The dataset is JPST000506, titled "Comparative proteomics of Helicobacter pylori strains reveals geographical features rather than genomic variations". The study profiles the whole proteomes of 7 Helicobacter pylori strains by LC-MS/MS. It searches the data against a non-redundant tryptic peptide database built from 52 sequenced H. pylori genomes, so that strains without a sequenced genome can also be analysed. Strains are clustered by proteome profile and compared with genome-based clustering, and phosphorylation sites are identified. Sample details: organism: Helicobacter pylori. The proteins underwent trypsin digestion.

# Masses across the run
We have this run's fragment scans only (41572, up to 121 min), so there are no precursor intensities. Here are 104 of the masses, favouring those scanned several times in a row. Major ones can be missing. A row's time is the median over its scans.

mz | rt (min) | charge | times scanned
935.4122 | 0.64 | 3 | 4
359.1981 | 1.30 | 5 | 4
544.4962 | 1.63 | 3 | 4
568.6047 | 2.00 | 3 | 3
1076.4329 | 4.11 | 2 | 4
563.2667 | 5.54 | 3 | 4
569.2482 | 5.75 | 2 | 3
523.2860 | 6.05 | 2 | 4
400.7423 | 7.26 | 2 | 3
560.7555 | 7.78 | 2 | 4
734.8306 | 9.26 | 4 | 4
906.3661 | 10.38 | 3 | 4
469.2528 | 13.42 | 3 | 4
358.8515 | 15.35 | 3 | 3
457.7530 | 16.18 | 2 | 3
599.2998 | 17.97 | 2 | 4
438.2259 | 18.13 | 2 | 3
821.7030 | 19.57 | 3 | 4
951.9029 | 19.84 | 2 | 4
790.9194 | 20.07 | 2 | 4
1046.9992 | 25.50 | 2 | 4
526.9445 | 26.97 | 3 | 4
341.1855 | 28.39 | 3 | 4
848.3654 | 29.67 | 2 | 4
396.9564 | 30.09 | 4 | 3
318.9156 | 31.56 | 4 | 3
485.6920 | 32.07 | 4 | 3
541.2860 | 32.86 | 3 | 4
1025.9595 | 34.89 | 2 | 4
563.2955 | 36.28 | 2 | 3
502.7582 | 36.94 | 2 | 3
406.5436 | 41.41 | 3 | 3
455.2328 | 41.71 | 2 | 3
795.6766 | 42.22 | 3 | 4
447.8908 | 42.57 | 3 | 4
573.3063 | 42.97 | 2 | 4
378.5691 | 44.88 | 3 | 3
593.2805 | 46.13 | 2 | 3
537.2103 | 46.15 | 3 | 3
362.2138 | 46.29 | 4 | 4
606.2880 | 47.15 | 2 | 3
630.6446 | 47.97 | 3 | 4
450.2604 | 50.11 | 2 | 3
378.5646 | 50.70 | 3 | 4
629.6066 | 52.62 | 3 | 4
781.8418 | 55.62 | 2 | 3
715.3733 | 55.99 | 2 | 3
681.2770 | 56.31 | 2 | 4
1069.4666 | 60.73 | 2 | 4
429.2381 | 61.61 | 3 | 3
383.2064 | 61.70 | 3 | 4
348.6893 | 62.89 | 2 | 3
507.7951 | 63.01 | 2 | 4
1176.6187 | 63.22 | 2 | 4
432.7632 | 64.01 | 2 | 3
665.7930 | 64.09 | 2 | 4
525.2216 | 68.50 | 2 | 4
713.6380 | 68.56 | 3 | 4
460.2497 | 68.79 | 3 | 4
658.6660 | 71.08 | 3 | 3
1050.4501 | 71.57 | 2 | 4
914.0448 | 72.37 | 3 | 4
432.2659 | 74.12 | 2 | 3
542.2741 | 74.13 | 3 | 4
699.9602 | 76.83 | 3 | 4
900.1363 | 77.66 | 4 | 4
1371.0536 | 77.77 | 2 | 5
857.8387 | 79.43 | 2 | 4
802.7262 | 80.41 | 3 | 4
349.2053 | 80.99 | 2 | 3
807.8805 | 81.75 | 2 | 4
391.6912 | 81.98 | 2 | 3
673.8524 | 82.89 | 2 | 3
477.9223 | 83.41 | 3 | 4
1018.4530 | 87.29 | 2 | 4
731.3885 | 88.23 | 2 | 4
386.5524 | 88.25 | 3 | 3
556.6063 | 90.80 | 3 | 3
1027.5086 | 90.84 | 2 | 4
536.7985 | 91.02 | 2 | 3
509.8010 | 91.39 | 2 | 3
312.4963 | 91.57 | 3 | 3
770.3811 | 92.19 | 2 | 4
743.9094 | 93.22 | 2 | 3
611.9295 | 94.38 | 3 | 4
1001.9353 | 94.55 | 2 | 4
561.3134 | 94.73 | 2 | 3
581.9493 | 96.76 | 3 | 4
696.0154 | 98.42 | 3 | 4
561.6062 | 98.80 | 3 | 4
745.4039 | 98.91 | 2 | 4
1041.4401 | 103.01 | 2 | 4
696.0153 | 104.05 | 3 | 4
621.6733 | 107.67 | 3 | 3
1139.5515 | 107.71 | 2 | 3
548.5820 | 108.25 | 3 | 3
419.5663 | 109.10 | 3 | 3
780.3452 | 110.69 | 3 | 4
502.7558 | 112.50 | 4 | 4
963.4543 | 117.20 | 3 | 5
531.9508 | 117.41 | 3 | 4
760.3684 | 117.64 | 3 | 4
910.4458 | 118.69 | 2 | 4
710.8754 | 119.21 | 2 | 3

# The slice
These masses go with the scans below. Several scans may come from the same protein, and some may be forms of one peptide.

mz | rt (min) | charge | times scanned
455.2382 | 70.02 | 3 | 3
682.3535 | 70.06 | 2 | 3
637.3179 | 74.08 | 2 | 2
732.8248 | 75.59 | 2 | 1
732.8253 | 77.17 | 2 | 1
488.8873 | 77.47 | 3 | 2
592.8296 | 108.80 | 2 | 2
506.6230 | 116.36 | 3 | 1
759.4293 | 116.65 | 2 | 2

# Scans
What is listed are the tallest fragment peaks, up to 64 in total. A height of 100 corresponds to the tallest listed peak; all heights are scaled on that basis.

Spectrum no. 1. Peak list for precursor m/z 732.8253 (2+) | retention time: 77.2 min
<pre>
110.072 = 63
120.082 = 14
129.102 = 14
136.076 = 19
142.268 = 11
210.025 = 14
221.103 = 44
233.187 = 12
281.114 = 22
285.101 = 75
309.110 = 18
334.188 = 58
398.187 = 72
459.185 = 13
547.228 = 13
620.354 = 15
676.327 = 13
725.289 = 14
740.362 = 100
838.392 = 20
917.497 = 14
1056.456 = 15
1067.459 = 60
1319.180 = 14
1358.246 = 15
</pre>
Call: M[Oxidation]HIPDDPGFYEK, 0.90
Fragment assignments: 110.072 -> Imm-H | 120.082 -> Imm-F | 129.102 -> y(1)-H2O+ | 136.076 -> Imm-Y | 221.103 -> b(2)-CH4SO+ | 285.101 -> b(2)+ | 334.188 -> b(3)-CH4SO+ | 398.187 -> b(3)+ | 725.289 -> b(6)+ | 740.362 -> y(6)+ | 1067.459 -> y(9)+

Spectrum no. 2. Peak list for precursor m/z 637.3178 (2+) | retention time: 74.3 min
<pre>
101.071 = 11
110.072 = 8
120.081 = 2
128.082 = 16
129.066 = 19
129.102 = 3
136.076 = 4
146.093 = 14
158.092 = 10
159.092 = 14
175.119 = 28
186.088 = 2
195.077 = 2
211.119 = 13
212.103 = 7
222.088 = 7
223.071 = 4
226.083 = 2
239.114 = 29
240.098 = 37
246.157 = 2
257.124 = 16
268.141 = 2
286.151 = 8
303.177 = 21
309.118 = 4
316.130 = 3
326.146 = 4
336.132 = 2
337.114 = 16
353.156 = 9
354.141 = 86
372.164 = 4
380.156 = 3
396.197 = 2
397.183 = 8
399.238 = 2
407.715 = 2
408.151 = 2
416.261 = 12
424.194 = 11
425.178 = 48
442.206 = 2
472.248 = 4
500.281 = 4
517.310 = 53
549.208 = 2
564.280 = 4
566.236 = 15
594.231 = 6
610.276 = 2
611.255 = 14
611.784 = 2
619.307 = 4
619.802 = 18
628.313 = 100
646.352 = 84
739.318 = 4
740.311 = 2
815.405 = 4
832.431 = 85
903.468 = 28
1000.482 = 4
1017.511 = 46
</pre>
Call: QQNAWETIQR, 0.99
Fragment assignments: 101.071 -> a(1)+ | 158.092 -> y(1)-NH3+ | 159.092 -> Imm-W | 175.119 -> y(1)+ | 186.088 -> internal NA | 239.114 -> b(2)-H2O+ | 240.098 -> b(2)-NH3+ | 257.124 -> b(2)+ | 286.151 -> y(2)-NH3+ | 303.177 -> y(2)+ | 316.130 -> internal WE | 353.156 -> b(3)-H2O+ | 354.141 -> b(3)-NH3+ | 372.164 -> internal NAW | 399.238 -> y(3)-NH3+ | 407.715 -> y(6)-H2O++ | 416.261 -> y(3)+ | 424.194 -> b(4)-H2O+ | 425.178 -> b(4)-NH3+ | 442.206 -> b(4)+ | 500.281 -> y(4)-NH3+ | 517.310 -> y(4)+ | 564.280 -> y(9)-H2O++ | 610.276 -> b(5)-H2O+ | 611.255 -> b(5)-NH3+ | 628.313 -> parent-H2O++ | 646.352 -> y(5)+ | 739.318 -> b(6)-H2O+ | 815.405 -> y(6)-NH3+ | 832.431 -> y(6)+ | 903.468 -> y(7)+ | 1000.482 -> y(8)-NH3+ | 1017.511 -> y(8)+

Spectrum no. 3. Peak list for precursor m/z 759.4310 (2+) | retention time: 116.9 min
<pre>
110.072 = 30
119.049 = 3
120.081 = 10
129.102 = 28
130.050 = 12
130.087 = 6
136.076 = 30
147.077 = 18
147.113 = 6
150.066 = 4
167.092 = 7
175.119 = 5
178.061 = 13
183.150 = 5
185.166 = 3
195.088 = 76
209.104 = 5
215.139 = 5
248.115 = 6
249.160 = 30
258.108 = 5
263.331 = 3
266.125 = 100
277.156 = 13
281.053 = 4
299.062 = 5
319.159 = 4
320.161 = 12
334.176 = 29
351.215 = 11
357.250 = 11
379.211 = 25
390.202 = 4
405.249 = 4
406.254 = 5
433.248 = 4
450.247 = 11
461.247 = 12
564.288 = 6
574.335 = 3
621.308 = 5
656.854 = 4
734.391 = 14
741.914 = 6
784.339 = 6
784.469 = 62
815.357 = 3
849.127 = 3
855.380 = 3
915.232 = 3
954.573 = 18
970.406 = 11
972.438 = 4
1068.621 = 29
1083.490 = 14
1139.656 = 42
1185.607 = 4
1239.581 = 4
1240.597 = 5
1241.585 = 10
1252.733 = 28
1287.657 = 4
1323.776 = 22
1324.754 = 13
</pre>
Call: GHAIANGLPLIATNR, 0.99
Fragment assignments: 110.072 -> Imm-H | 167.092 -> a(2)+ | 175.119 -> y(1)+ | 195.088 -> b(2)+ | 209.104 -> internal HA | 248.115 -> b(3)-H2O+ | 266.125 -> b(3)+ | 351.215 -> a(4)+ | 379.211 -> b(4)+ | 450.247 -> b(5)+ | 461.247 -> y(4)+ | 564.288 -> b(6)+ | 574.335 -> y(5)+ | 621.308 -> b(7)+ | 734.391 -> b(8)+ | 784.469 -> y(7)+ | 954.573 -> y(9)+ | 1068.621 -> y(10)+ | 1139.656 -> y(11)+ | 1252.733 -> y(12)+ | 1323.776 -> y(13)+

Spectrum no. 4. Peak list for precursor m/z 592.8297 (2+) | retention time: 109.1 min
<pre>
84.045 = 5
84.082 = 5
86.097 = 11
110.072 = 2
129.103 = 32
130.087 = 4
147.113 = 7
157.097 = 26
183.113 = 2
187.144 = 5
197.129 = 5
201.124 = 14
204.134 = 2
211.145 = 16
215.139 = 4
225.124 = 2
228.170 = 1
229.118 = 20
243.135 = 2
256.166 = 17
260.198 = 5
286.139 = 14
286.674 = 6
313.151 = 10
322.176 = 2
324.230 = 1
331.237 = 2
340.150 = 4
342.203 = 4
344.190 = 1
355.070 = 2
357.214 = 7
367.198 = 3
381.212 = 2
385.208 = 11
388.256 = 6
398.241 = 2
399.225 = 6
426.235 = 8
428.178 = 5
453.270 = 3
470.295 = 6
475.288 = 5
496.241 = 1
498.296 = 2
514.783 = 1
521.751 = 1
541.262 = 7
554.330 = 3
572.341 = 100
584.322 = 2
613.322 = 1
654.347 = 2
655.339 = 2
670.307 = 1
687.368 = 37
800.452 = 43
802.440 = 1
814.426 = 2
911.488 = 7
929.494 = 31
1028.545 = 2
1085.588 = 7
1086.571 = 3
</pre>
Call: VGVELDPSGAIK, 0.99
Fragment assignments: 84.045 -> Imm-E-H2O | 84.082 -> Imm-K-NH3 | 86.097 -> Imm-L/I | 129.103 -> a(2)+ | 130.087 -> y(1)-NH3+ | 147.113 -> y(1)+ | 157.097 -> b(2)+ | 201.124 -> internal VE-CO | 215.139 -> internal EL-CO | 225.124 -> internal EL-H2O | 228.170 -> a(3)+ | 229.118 -> internal VE | 243.135 -> internal EL | 256.166 -> b(3)+ | 260.198 -> y(2)+ | 286.139 -> internal GVE | 286.674 -> y(6)++ | 313.151 -> internal PSGA | 331.237 -> y(3)+ | 342.203 -> internal VEL | 344.190 -> y(7)++ | 357.214 -> a(4)+ | 367.198 -> b(4)-H2O+ | 385.208 -> b(4)+ | 388.256 -> y(4)+ | 399.225 -> internal GVEL | 426.235 -> internal PSGAI | 470.295 -> a(5)+ | 475.288 -> y(5)+ | 498.296 -> b(5)+ | 514.783 -> y(10)++ | 554.330 -> y(6)-H2O+ | 572.341 -> y(6)+ | 584.322 -> parent-NH3++ | 613.322 -> b(6)+ | 687.368 -> y(7)+ | 800.452 -> y(8)+ | 911.488 -> y(9)-H2O+ | 929.494 -> y(9)+ | 1085.588 -> y(11)+

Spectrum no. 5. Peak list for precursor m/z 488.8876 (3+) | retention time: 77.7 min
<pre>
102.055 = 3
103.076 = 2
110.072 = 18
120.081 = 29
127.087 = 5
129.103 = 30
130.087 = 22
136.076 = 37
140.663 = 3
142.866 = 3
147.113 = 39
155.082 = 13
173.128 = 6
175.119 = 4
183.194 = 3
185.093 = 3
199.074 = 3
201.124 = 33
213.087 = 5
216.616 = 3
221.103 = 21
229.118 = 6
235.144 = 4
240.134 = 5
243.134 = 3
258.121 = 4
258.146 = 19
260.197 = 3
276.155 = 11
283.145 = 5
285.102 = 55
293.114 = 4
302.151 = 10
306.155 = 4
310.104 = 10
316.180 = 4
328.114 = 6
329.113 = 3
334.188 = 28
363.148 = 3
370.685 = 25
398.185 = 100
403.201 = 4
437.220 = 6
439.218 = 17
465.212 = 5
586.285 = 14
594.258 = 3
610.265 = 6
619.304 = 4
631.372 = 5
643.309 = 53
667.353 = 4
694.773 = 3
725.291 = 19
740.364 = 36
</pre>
The same neutral mass as scan 1, in a different charge state. Recurring here: scan 1's b(2)+, b(3)+, b(6)+ and y(6)+.
Call: M[Oxidation]HIPDDPGFYEK, 0.99
Fragment assignments: 102.055 -> Imm-E | 110.072 -> Imm-H | 120.081 -> Imm-F | 127.087 -> internal PG-CO | 129.103 -> y(1)-H2O+ | 130.087 -> y(1)-NH3+ | 136.076 -> Imm-Y | 147.113 -> y(1)+ | 155.082 -> internal PG | 185.093 -> internal PD-CO | 213.087 -> internal PD | 221.103 -> b(2)-CH4SO+ | 258.146 -> y(2)-H2O+ | 276.155 -> y(2)+ | 285.102 -> b(2)+ | 293.114 -> internal YE | 302.151 -> internal PGF | 328.114 -> internal PDD | 334.188 -> b(3)-CH4SO+ | 363.148 -> b(6)++ | 370.685 -> y(6)++ | 398.185 -> b(3)+ | 439.218 -> y(3)+ | 465.212 -> internal PGFY | 586.285 -> y(4)+ | 594.258 -> internal PGFYE | 610.265 -> b(5)+ | 643.309 -> y(5)+ | 725.291 -> b(6)+ | 740.364 -> y(6)+

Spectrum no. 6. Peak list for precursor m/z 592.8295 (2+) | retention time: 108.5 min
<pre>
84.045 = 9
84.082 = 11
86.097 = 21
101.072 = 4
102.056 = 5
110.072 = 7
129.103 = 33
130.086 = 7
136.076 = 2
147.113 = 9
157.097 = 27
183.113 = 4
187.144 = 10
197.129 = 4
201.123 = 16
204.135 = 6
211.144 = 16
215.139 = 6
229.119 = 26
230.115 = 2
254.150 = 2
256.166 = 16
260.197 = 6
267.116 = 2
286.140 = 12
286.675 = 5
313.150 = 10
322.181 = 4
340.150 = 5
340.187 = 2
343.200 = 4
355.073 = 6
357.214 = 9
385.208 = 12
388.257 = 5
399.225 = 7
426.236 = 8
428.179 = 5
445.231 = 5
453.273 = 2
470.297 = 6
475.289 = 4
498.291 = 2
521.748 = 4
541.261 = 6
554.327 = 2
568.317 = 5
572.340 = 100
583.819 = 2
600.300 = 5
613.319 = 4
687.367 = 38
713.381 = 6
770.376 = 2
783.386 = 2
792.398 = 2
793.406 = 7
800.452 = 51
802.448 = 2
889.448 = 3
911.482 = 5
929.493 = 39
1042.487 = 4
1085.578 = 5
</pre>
The same precursor as scan 4. Recurring here: that scan's y(4)+, y(5)+, y(6)+, y(6)++, y(7)+, y(8)+, y(9)+ and y(11)+.
Call: VGVELDPSGAIK, 0.99
Fragment assignments: 84.045 -> Imm-E-H2O | 84.082 -> Imm-K-NH3 | 86.097 -> Imm-L/I | 102.056 -> Imm-E | 129.103 -> a(2)+ | 130.086 -> y(1)-NH3+ | 147.113 -> y(1)+ | 157.097 -> b(2)+ | 201.123 -> internal VE-CO | 229.119 -> internal VE | 256.166 -> b(3)+ | 260.197 -> y(2)+ | 286.140 -> internal GVE | 286.675 -> y(6)++ | 313.150 -> internal PSGA | 357.214 -> a(4)+ | 385.208 -> b(4)+ | 388.257 -> y(4)+ | 399.225 -> internal GVEL | 426.236 -> internal PSGAI | 470.297 -> a(5)+ | 475.289 -> y(5)+ | 498.291 -> b(5)+ | 554.327 -> y(6)-H2O+ | 572.340 -> y(6)+ | 583.819 -> parent-H2O++ | 613.319 -> b(6)+ | 687.367 -> y(7)+ | 800.452 -> y(8)+ | 911.482 -> y(9)-H2O+ | 929.493 -> y(9)+ | 1085.578 -> y(11)+
Looks chimeric with: VGGKEEITQVATISANSDHNIGK (4+, m/z 592.81): 204.135 -> y(2)+ | 568.317 -> y(5)+ | 600.300 -> b(6)+ | 713.381 -> b(7)+ | 770.376 -> y(7)+ | 1042.487 -> y(10)+

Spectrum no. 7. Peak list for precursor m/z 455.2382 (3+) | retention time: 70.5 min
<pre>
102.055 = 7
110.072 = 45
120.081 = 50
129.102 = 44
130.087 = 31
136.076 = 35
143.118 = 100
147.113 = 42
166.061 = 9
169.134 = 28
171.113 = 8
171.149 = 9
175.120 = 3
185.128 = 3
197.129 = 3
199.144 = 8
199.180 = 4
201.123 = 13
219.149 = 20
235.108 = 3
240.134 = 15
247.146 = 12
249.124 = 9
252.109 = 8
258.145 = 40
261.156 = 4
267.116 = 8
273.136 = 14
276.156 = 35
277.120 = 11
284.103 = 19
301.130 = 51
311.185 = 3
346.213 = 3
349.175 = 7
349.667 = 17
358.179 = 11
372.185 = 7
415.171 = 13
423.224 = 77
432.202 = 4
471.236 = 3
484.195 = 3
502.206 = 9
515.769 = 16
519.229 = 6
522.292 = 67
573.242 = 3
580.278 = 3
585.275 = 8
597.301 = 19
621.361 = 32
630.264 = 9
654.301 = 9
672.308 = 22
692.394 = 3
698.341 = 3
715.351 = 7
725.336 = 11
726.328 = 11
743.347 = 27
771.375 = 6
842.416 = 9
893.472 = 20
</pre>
Call: GLYHNSAVVFEK, 0.99
Fragment assignments: 102.055 -> Imm-E | 110.072 -> Imm-H | 120.081 -> Imm-F | 129.102 -> y(1)-H2O+ | 130.087 -> y(1)-NH3+ | 136.076 -> Imm-Y | 143.118 -> a(2)+ | 147.113 -> y(1)+ | 171.113 -> b(2)+ | 171.149 -> internal VV-CO | 199.144 -> internal VV | 219.149 -> internal VF-CO | 247.146 -> internal VF | 249.124 -> internal FE-CO | 252.109 -> internal HN | 258.145 -> y(2)-H2O+ | 273.136 -> internal YH-CO | 276.156 -> y(2)+ | 277.120 -> internal FE | 301.130 -> internal YH | 311.185 -> y(5)++ | 346.213 -> internal VVF | 372.185 -> internal NSAV | 415.171 -> internal YHN | 423.224 -> y(3)+ | 471.236 -> b(4)+ | 502.206 -> internal YHNS | 515.769 -> y(9)++ | 522.292 -> y(4)+ | 585.275 -> b(5)+ | 597.301 -> y(10)++ | 621.361 -> y(5)+ | 654.301 -> b(6)-H2O+ | 672.308 -> b(6)+ | 692.394 -> y(6)+ | 715.351 -> a(7)+ | 725.336 -> b(7)-H2O+ | 743.347 -> b(7)+ | 842.416 -> b(8)+ | 893.472 -> y(8)+

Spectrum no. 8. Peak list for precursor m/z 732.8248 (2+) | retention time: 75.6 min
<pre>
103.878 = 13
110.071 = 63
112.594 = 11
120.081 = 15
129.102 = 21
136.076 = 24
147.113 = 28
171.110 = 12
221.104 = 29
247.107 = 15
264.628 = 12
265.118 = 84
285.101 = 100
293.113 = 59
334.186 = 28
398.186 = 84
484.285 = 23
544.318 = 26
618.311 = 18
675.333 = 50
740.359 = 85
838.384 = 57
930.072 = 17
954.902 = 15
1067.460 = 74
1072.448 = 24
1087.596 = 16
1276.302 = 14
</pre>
The same precursor as scan 1, but 2 min earlier. The peaks in common include that scan's b(2)+, b(3)+, y(6)+ and y(9)+.
Call: M[Oxidation]HIPDDPGFYEK, 0.90
Fragment assignments: 110.071 -> Imm-H | 120.081 -> Imm-F | 129.102 -> y(1)-H2O+ | 136.076 -> Imm-Y | 147.113 -> y(1)+ | 221.104 -> b(2)-CH4SO+ | 265.118 -> internal YE-CO | 285.101 -> b(2)+ | 293.113 -> internal YE | 334.186 -> b(3)-CH4SO+ | 398.186 -> b(3)+ | 740.359 -> y(6)+ | 1067.460 -> y(9)+

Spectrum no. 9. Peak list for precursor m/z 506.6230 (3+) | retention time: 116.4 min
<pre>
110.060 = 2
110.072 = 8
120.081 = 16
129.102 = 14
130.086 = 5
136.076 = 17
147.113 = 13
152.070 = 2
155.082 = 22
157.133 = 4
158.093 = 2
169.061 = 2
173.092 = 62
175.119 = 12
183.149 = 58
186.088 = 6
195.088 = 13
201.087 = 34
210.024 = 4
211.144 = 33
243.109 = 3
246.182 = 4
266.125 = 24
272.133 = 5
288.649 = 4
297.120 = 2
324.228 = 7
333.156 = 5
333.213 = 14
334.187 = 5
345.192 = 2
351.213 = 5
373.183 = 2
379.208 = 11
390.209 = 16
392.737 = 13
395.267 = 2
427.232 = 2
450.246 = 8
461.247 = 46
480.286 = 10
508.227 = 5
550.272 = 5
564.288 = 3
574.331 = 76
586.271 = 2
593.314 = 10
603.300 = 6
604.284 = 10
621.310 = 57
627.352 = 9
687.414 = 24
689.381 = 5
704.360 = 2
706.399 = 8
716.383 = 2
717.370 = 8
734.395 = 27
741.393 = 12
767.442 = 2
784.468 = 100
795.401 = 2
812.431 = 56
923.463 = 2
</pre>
Same neutral mass as scan 3, at another charge. Recurring here: that scan's b(5)+, b(6)+, b(7)+, b(8)+, y(1)+, y(4)+, y(5)+ and y(7)+.
Call: GHAIANGLPLIATNR, 0.99
Fragment assignments: 110.072 -> Imm-H | 155.082 -> internal AT-H2O | 158.093 -> y(1)-NH3+ | 173.092 -> internal AT | 175.119 -> y(1)+ | 183.149 -> internal LP-CO | 186.088 -> internal AN | 195.088 -> b(2)+ | 211.144 -> internal LP | 243.109 -> internal ANG | 266.125 -> b(3)+ | 272.133 -> y(2)-NH3+ | 324.228 -> internal LPL | 351.213 -> a(4)+ | 373.183 -> y(3)-NH3+ | 379.208 -> b(4)+ | 390.209 -> y(3)+ | 392.737 -> y(7)++ | 395.267 -> internal PLIA | 450.246 -> b(5)+ | 461.247 -> y(4)+ | 564.288 -> b(6)+ | 574.331 -> y(5)+ | 593.314 -> a(7)+ | 603.300 -> b(7)-H2O+ | 604.284 -> b(7)-NH3+ | 621.310 -> b(7)+ | 687.414 -> y(6)+ | 706.399 -> a(8)+ | 716.383 -> b(8)-H2O+ | 717.370 -> b(8)-NH3+ | 734.395 -> b(8)+ | 767.442 -> y(7)-NH3+ | 784.468 -> y(7)+
Looks chimeric with: AEANFFSVK (2+, m/z 506.76): 147.113 -> y(1)+ | 201.087 -> b(2)+ | 246.182 -> y(2)+ | 333.213 -> y(3)+ | 627.352 -> y(5)+ | 741.393 -> y(6)+ | 812.431 -> y(7)+

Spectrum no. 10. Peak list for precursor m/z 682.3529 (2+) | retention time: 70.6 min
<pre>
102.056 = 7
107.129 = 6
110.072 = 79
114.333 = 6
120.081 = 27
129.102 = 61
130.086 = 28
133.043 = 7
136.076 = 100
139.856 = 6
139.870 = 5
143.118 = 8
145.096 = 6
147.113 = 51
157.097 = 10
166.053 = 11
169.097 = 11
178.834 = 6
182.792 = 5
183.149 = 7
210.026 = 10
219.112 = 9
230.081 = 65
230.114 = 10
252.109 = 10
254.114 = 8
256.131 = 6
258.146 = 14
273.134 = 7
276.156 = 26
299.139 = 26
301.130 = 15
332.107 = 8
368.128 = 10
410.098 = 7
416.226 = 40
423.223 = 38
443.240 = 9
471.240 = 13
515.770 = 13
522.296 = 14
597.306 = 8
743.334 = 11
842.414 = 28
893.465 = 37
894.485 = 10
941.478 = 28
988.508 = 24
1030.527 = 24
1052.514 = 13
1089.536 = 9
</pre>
The same neutral mass as scan 7, in a different charge state and at about the same time. The peaks in common include that scan's b(8)+, y(1)+, y(2)+, y(3)+, y(4)+, y(8)+, y(9)++ and y(10)++.
Call: GLYHNSAVVFEK, 0.99
Fragment assignments: 102.056 -> Imm-E | 110.072 -> Imm-H | 120.081 -> Imm-F | 129.102 -> y(1)-H2O+ | 130.086 -> y(1)-NH3+ | 136.076 -> Imm-Y | 143.118 -> a(2)+ | 147.113 -> y(1)+ | 252.109 -> internal HN | 258.146 -> y(2)-H2O+ | 273.134 -> internal YH-CO | 276.156 -> y(2)+ | 301.130 -> internal YH | 423.223 -> y(3)+ | 443.240 -> a(4)+ | 471.240 -> b(4)+ | 515.770 -> y(9)++ | 522.296 -> y(4)+ | 597.306 -> y(10)++ | 743.334 -> b(7)+ | 842.414 -> b(8)+ | 893.465 -> y(8)+ | 941.478 -> b(9)+ | 1030.527 -> y(9)+

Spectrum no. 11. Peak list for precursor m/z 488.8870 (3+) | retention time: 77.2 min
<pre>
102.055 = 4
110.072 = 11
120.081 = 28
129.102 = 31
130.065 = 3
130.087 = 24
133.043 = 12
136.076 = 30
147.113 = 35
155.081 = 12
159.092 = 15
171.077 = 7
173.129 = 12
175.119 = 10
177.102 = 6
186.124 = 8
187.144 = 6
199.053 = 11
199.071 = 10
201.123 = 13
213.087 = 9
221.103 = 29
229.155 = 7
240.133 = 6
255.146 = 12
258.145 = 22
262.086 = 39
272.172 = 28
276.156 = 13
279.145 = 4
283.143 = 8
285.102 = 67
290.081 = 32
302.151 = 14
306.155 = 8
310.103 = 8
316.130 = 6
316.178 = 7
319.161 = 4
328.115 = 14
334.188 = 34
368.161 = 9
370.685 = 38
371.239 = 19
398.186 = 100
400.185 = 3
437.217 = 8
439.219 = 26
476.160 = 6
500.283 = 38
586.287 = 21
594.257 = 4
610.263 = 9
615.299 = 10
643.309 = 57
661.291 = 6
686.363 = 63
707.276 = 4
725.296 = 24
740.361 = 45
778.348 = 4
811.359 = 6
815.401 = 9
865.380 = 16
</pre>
Same precursor as scan 5. The peaks in common include that scan's b(6)+, y(1)+, y(2)+, y(3)+, y(4)+, y(5)+, y(6)+ and y(6)++.
Call: M[Oxidation]HIPDDPGFYEK, 0.99
Fragment assignments: 102.055 -> Imm-E | 110.072 -> Imm-H | 120.081 -> Imm-F | 129.102 -> y(1)-H2O+ | 130.087 -> y(1)-NH3+ | 136.076 -> Imm-Y | 147.113 -> y(1)+ | 155.081 -> internal PG | 213.087 -> internal PD | 221.103 -> b(2)-CH4SO+ | 258.145 -> y(2)-H2O+ | 276.156 -> y(2)+ | 285.102 -> b(2)+ | 302.151 -> internal PGF | 328.115 -> internal PDD | 334.188 -> b(3)-CH4SO+ | 368.161 -> internal GFY | 370.685 -> y(6)++ | 398.186 -> b(3)+ | 439.219 -> y(3)+ | 586.287 -> y(4)+ | 594.257 -> internal PGFYE | 610.263 -> b(5)+ | 643.309 -> y(5)+ | 661.291 -> b(6)-CH4SO+ | 707.276 -> b(6)-H2O+ | 725.296 -> b(6)+ | 740.361 -> y(6)+

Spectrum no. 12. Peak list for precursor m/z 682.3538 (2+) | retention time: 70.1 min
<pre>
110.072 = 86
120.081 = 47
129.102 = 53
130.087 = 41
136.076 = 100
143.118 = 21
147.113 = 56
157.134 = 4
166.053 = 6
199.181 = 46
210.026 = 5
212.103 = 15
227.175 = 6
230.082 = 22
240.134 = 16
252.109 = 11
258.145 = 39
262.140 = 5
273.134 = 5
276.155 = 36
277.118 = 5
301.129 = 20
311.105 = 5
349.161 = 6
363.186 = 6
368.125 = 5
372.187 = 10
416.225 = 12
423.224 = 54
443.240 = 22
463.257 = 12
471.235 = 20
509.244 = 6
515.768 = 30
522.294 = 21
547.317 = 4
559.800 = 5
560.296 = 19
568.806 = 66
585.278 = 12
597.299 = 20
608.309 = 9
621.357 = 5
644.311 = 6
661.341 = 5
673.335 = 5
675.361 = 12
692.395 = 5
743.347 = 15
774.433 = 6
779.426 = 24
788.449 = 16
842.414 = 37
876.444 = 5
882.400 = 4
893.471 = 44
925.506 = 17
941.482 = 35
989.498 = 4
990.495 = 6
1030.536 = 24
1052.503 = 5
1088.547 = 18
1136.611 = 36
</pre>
Same neutral mass as scan 7, at another charge and at about the same time. Shared peaks include that scan's y(2)+, y(3)+, y(4)+, y(5)+, y(6)+, y(8)+, y(9)++ and y(10)++.
Call: GLYHNSAVVFEK, 0.99
Fragment assignments: 110.072 -> Imm-H | 120.081 -> Imm-F | 129.102 -> y(1)-H2O+ | 130.087 -> y(1)-NH3+ | 136.076 -> Imm-Y | 143.118 -> a(2)+ | 147.113 -> y(1)+ | 252.109 -> internal HN | 258.145 -> y(2)-H2O+ | 273.134 -> internal YH-CO | 276.155 -> y(2)+ | 277.118 -> internal FE | 301.129 -> internal YH | 372.187 -> internal NSAV | 423.224 -> y(3)+ | 443.240 -> a(4)+ | 471.235 -> b(4)+ | 515.768 -> y(9)++ | 522.294 -> y(4)+ | 585.278 -> b(5)+ | 597.299 -> y(10)++ | 621.357 -> y(5)+ | 675.361 -> y(6)-NH3+ | 692.395 -> y(6)+ | 743.347 -> b(7)+ | 779.426 -> y(7)+ | 842.414 -> b(8)+ | 876.444 -> y(8)-NH3+ | 893.471 -> y(8)+ | 941.482 -> b(9)+ | 1030.536 -> y(9)+ | 1088.547 -> b(10)+
Looks chimeric with: IIPNHLQAITDK (2+, m/z 681.89): 227.175 -> b(2)+ | 262.140 -> y(2)+ | 363.186 -> y(3)+ | 788.449 -> y(7)+ | 925.506 -> y(8)+ | 1136.611 -> y(10)+

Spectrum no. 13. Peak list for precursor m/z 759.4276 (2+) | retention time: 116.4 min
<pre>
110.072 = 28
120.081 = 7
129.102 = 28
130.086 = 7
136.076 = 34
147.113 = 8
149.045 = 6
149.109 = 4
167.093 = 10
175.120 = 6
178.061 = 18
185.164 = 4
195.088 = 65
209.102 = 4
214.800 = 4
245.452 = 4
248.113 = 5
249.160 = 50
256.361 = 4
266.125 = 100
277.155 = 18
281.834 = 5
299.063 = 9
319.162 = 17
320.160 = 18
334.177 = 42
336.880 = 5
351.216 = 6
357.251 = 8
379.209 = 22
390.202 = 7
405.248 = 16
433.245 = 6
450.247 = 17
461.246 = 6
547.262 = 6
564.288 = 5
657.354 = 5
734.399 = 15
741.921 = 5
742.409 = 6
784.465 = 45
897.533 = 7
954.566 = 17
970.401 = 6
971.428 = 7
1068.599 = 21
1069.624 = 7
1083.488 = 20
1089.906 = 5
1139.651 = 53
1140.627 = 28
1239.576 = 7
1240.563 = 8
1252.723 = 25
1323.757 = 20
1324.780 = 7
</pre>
The same neutral mass as scan 9, in a different charge state and at about the same time. Recurring here: that scan's b(4)+, b(5)+, b(6)+, b(8)+, y(1)+, y(3)+, y(4)+ and y(7)+.
Call: GHAIANGLPLIATNR, 0.99
Fragment assignments: 110.072 -> Imm-H | 167.093 -> a(2)+ | 175.120 -> y(1)+ | 195.088 -> b(2)+ | 209.102 -> internal HA | 248.113 -> b(3)-H2O+ | 266.125 -> b(3)+ | 351.216 -> a(4)+ | 379.209 -> b(4)+ | 390.202 -> y(3)+ | 450.247 -> b(5)+ | 461.246 -> y(4)+ | 547.262 -> b(6)-NH3+ | 564.288 -> b(6)+ | 734.399 -> b(8)+ | 784.465 -> y(7)+ | 954.566 -> y(9)+ | 1068.599 -> y(10)+ | 1139.651 -> y(11)+ | 1252.723 -> y(12)+ | 1323.757 -> y(13)+

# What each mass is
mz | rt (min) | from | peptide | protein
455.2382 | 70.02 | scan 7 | GLYHNSAVVFEK | Carbon-nitrogen hydrolase (A0AAE7AQM9)
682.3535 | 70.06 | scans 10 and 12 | GLYHNSAVVFEK | Carbon-nitrogen hydrolase (A0AAE7AQM9)
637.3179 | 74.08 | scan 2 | QQNAWETIQR | Carbon-nitrogen hydrolase (A0AAE7AQM9)
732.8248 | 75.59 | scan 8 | M[Oxidation]HIPDDPGFYEK | Carbon-nitrogen hydrolase (A0AAE7AQM9)
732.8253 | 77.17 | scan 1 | M[Oxidation]HIPDDPGFYEK | Carbon-nitrogen hydrolase (A0AAE7AQM9)
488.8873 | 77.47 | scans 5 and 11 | M[Oxidation]HIPDDPGFYEK | Carbon-nitrogen hydrolase (A0AAE7AQM9)
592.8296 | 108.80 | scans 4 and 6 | VGVELDPSGAIK | Carbon-nitrogen hydrolase (A0AAE7AQM9)
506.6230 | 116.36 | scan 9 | GHAIANGLPLIATNR | Carbon-nitrogen hydrolase (A0AAE7AQM9)
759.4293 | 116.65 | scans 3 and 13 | GHAIANGLPLIATNR | Carbon-nitrogen hydrolase (A0AAE7AQM9)

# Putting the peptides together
- Scans 1, 2, 3, 4, 5, 6, 7, 8, 9, 10, 11, 12 and 13: 5 peptides of Carbon-nitrogen hydrolase (HK440_03815, A0AAE7AQM9). These scans cover residues 94-105, 116-127 and 192-228 of its 293 residues.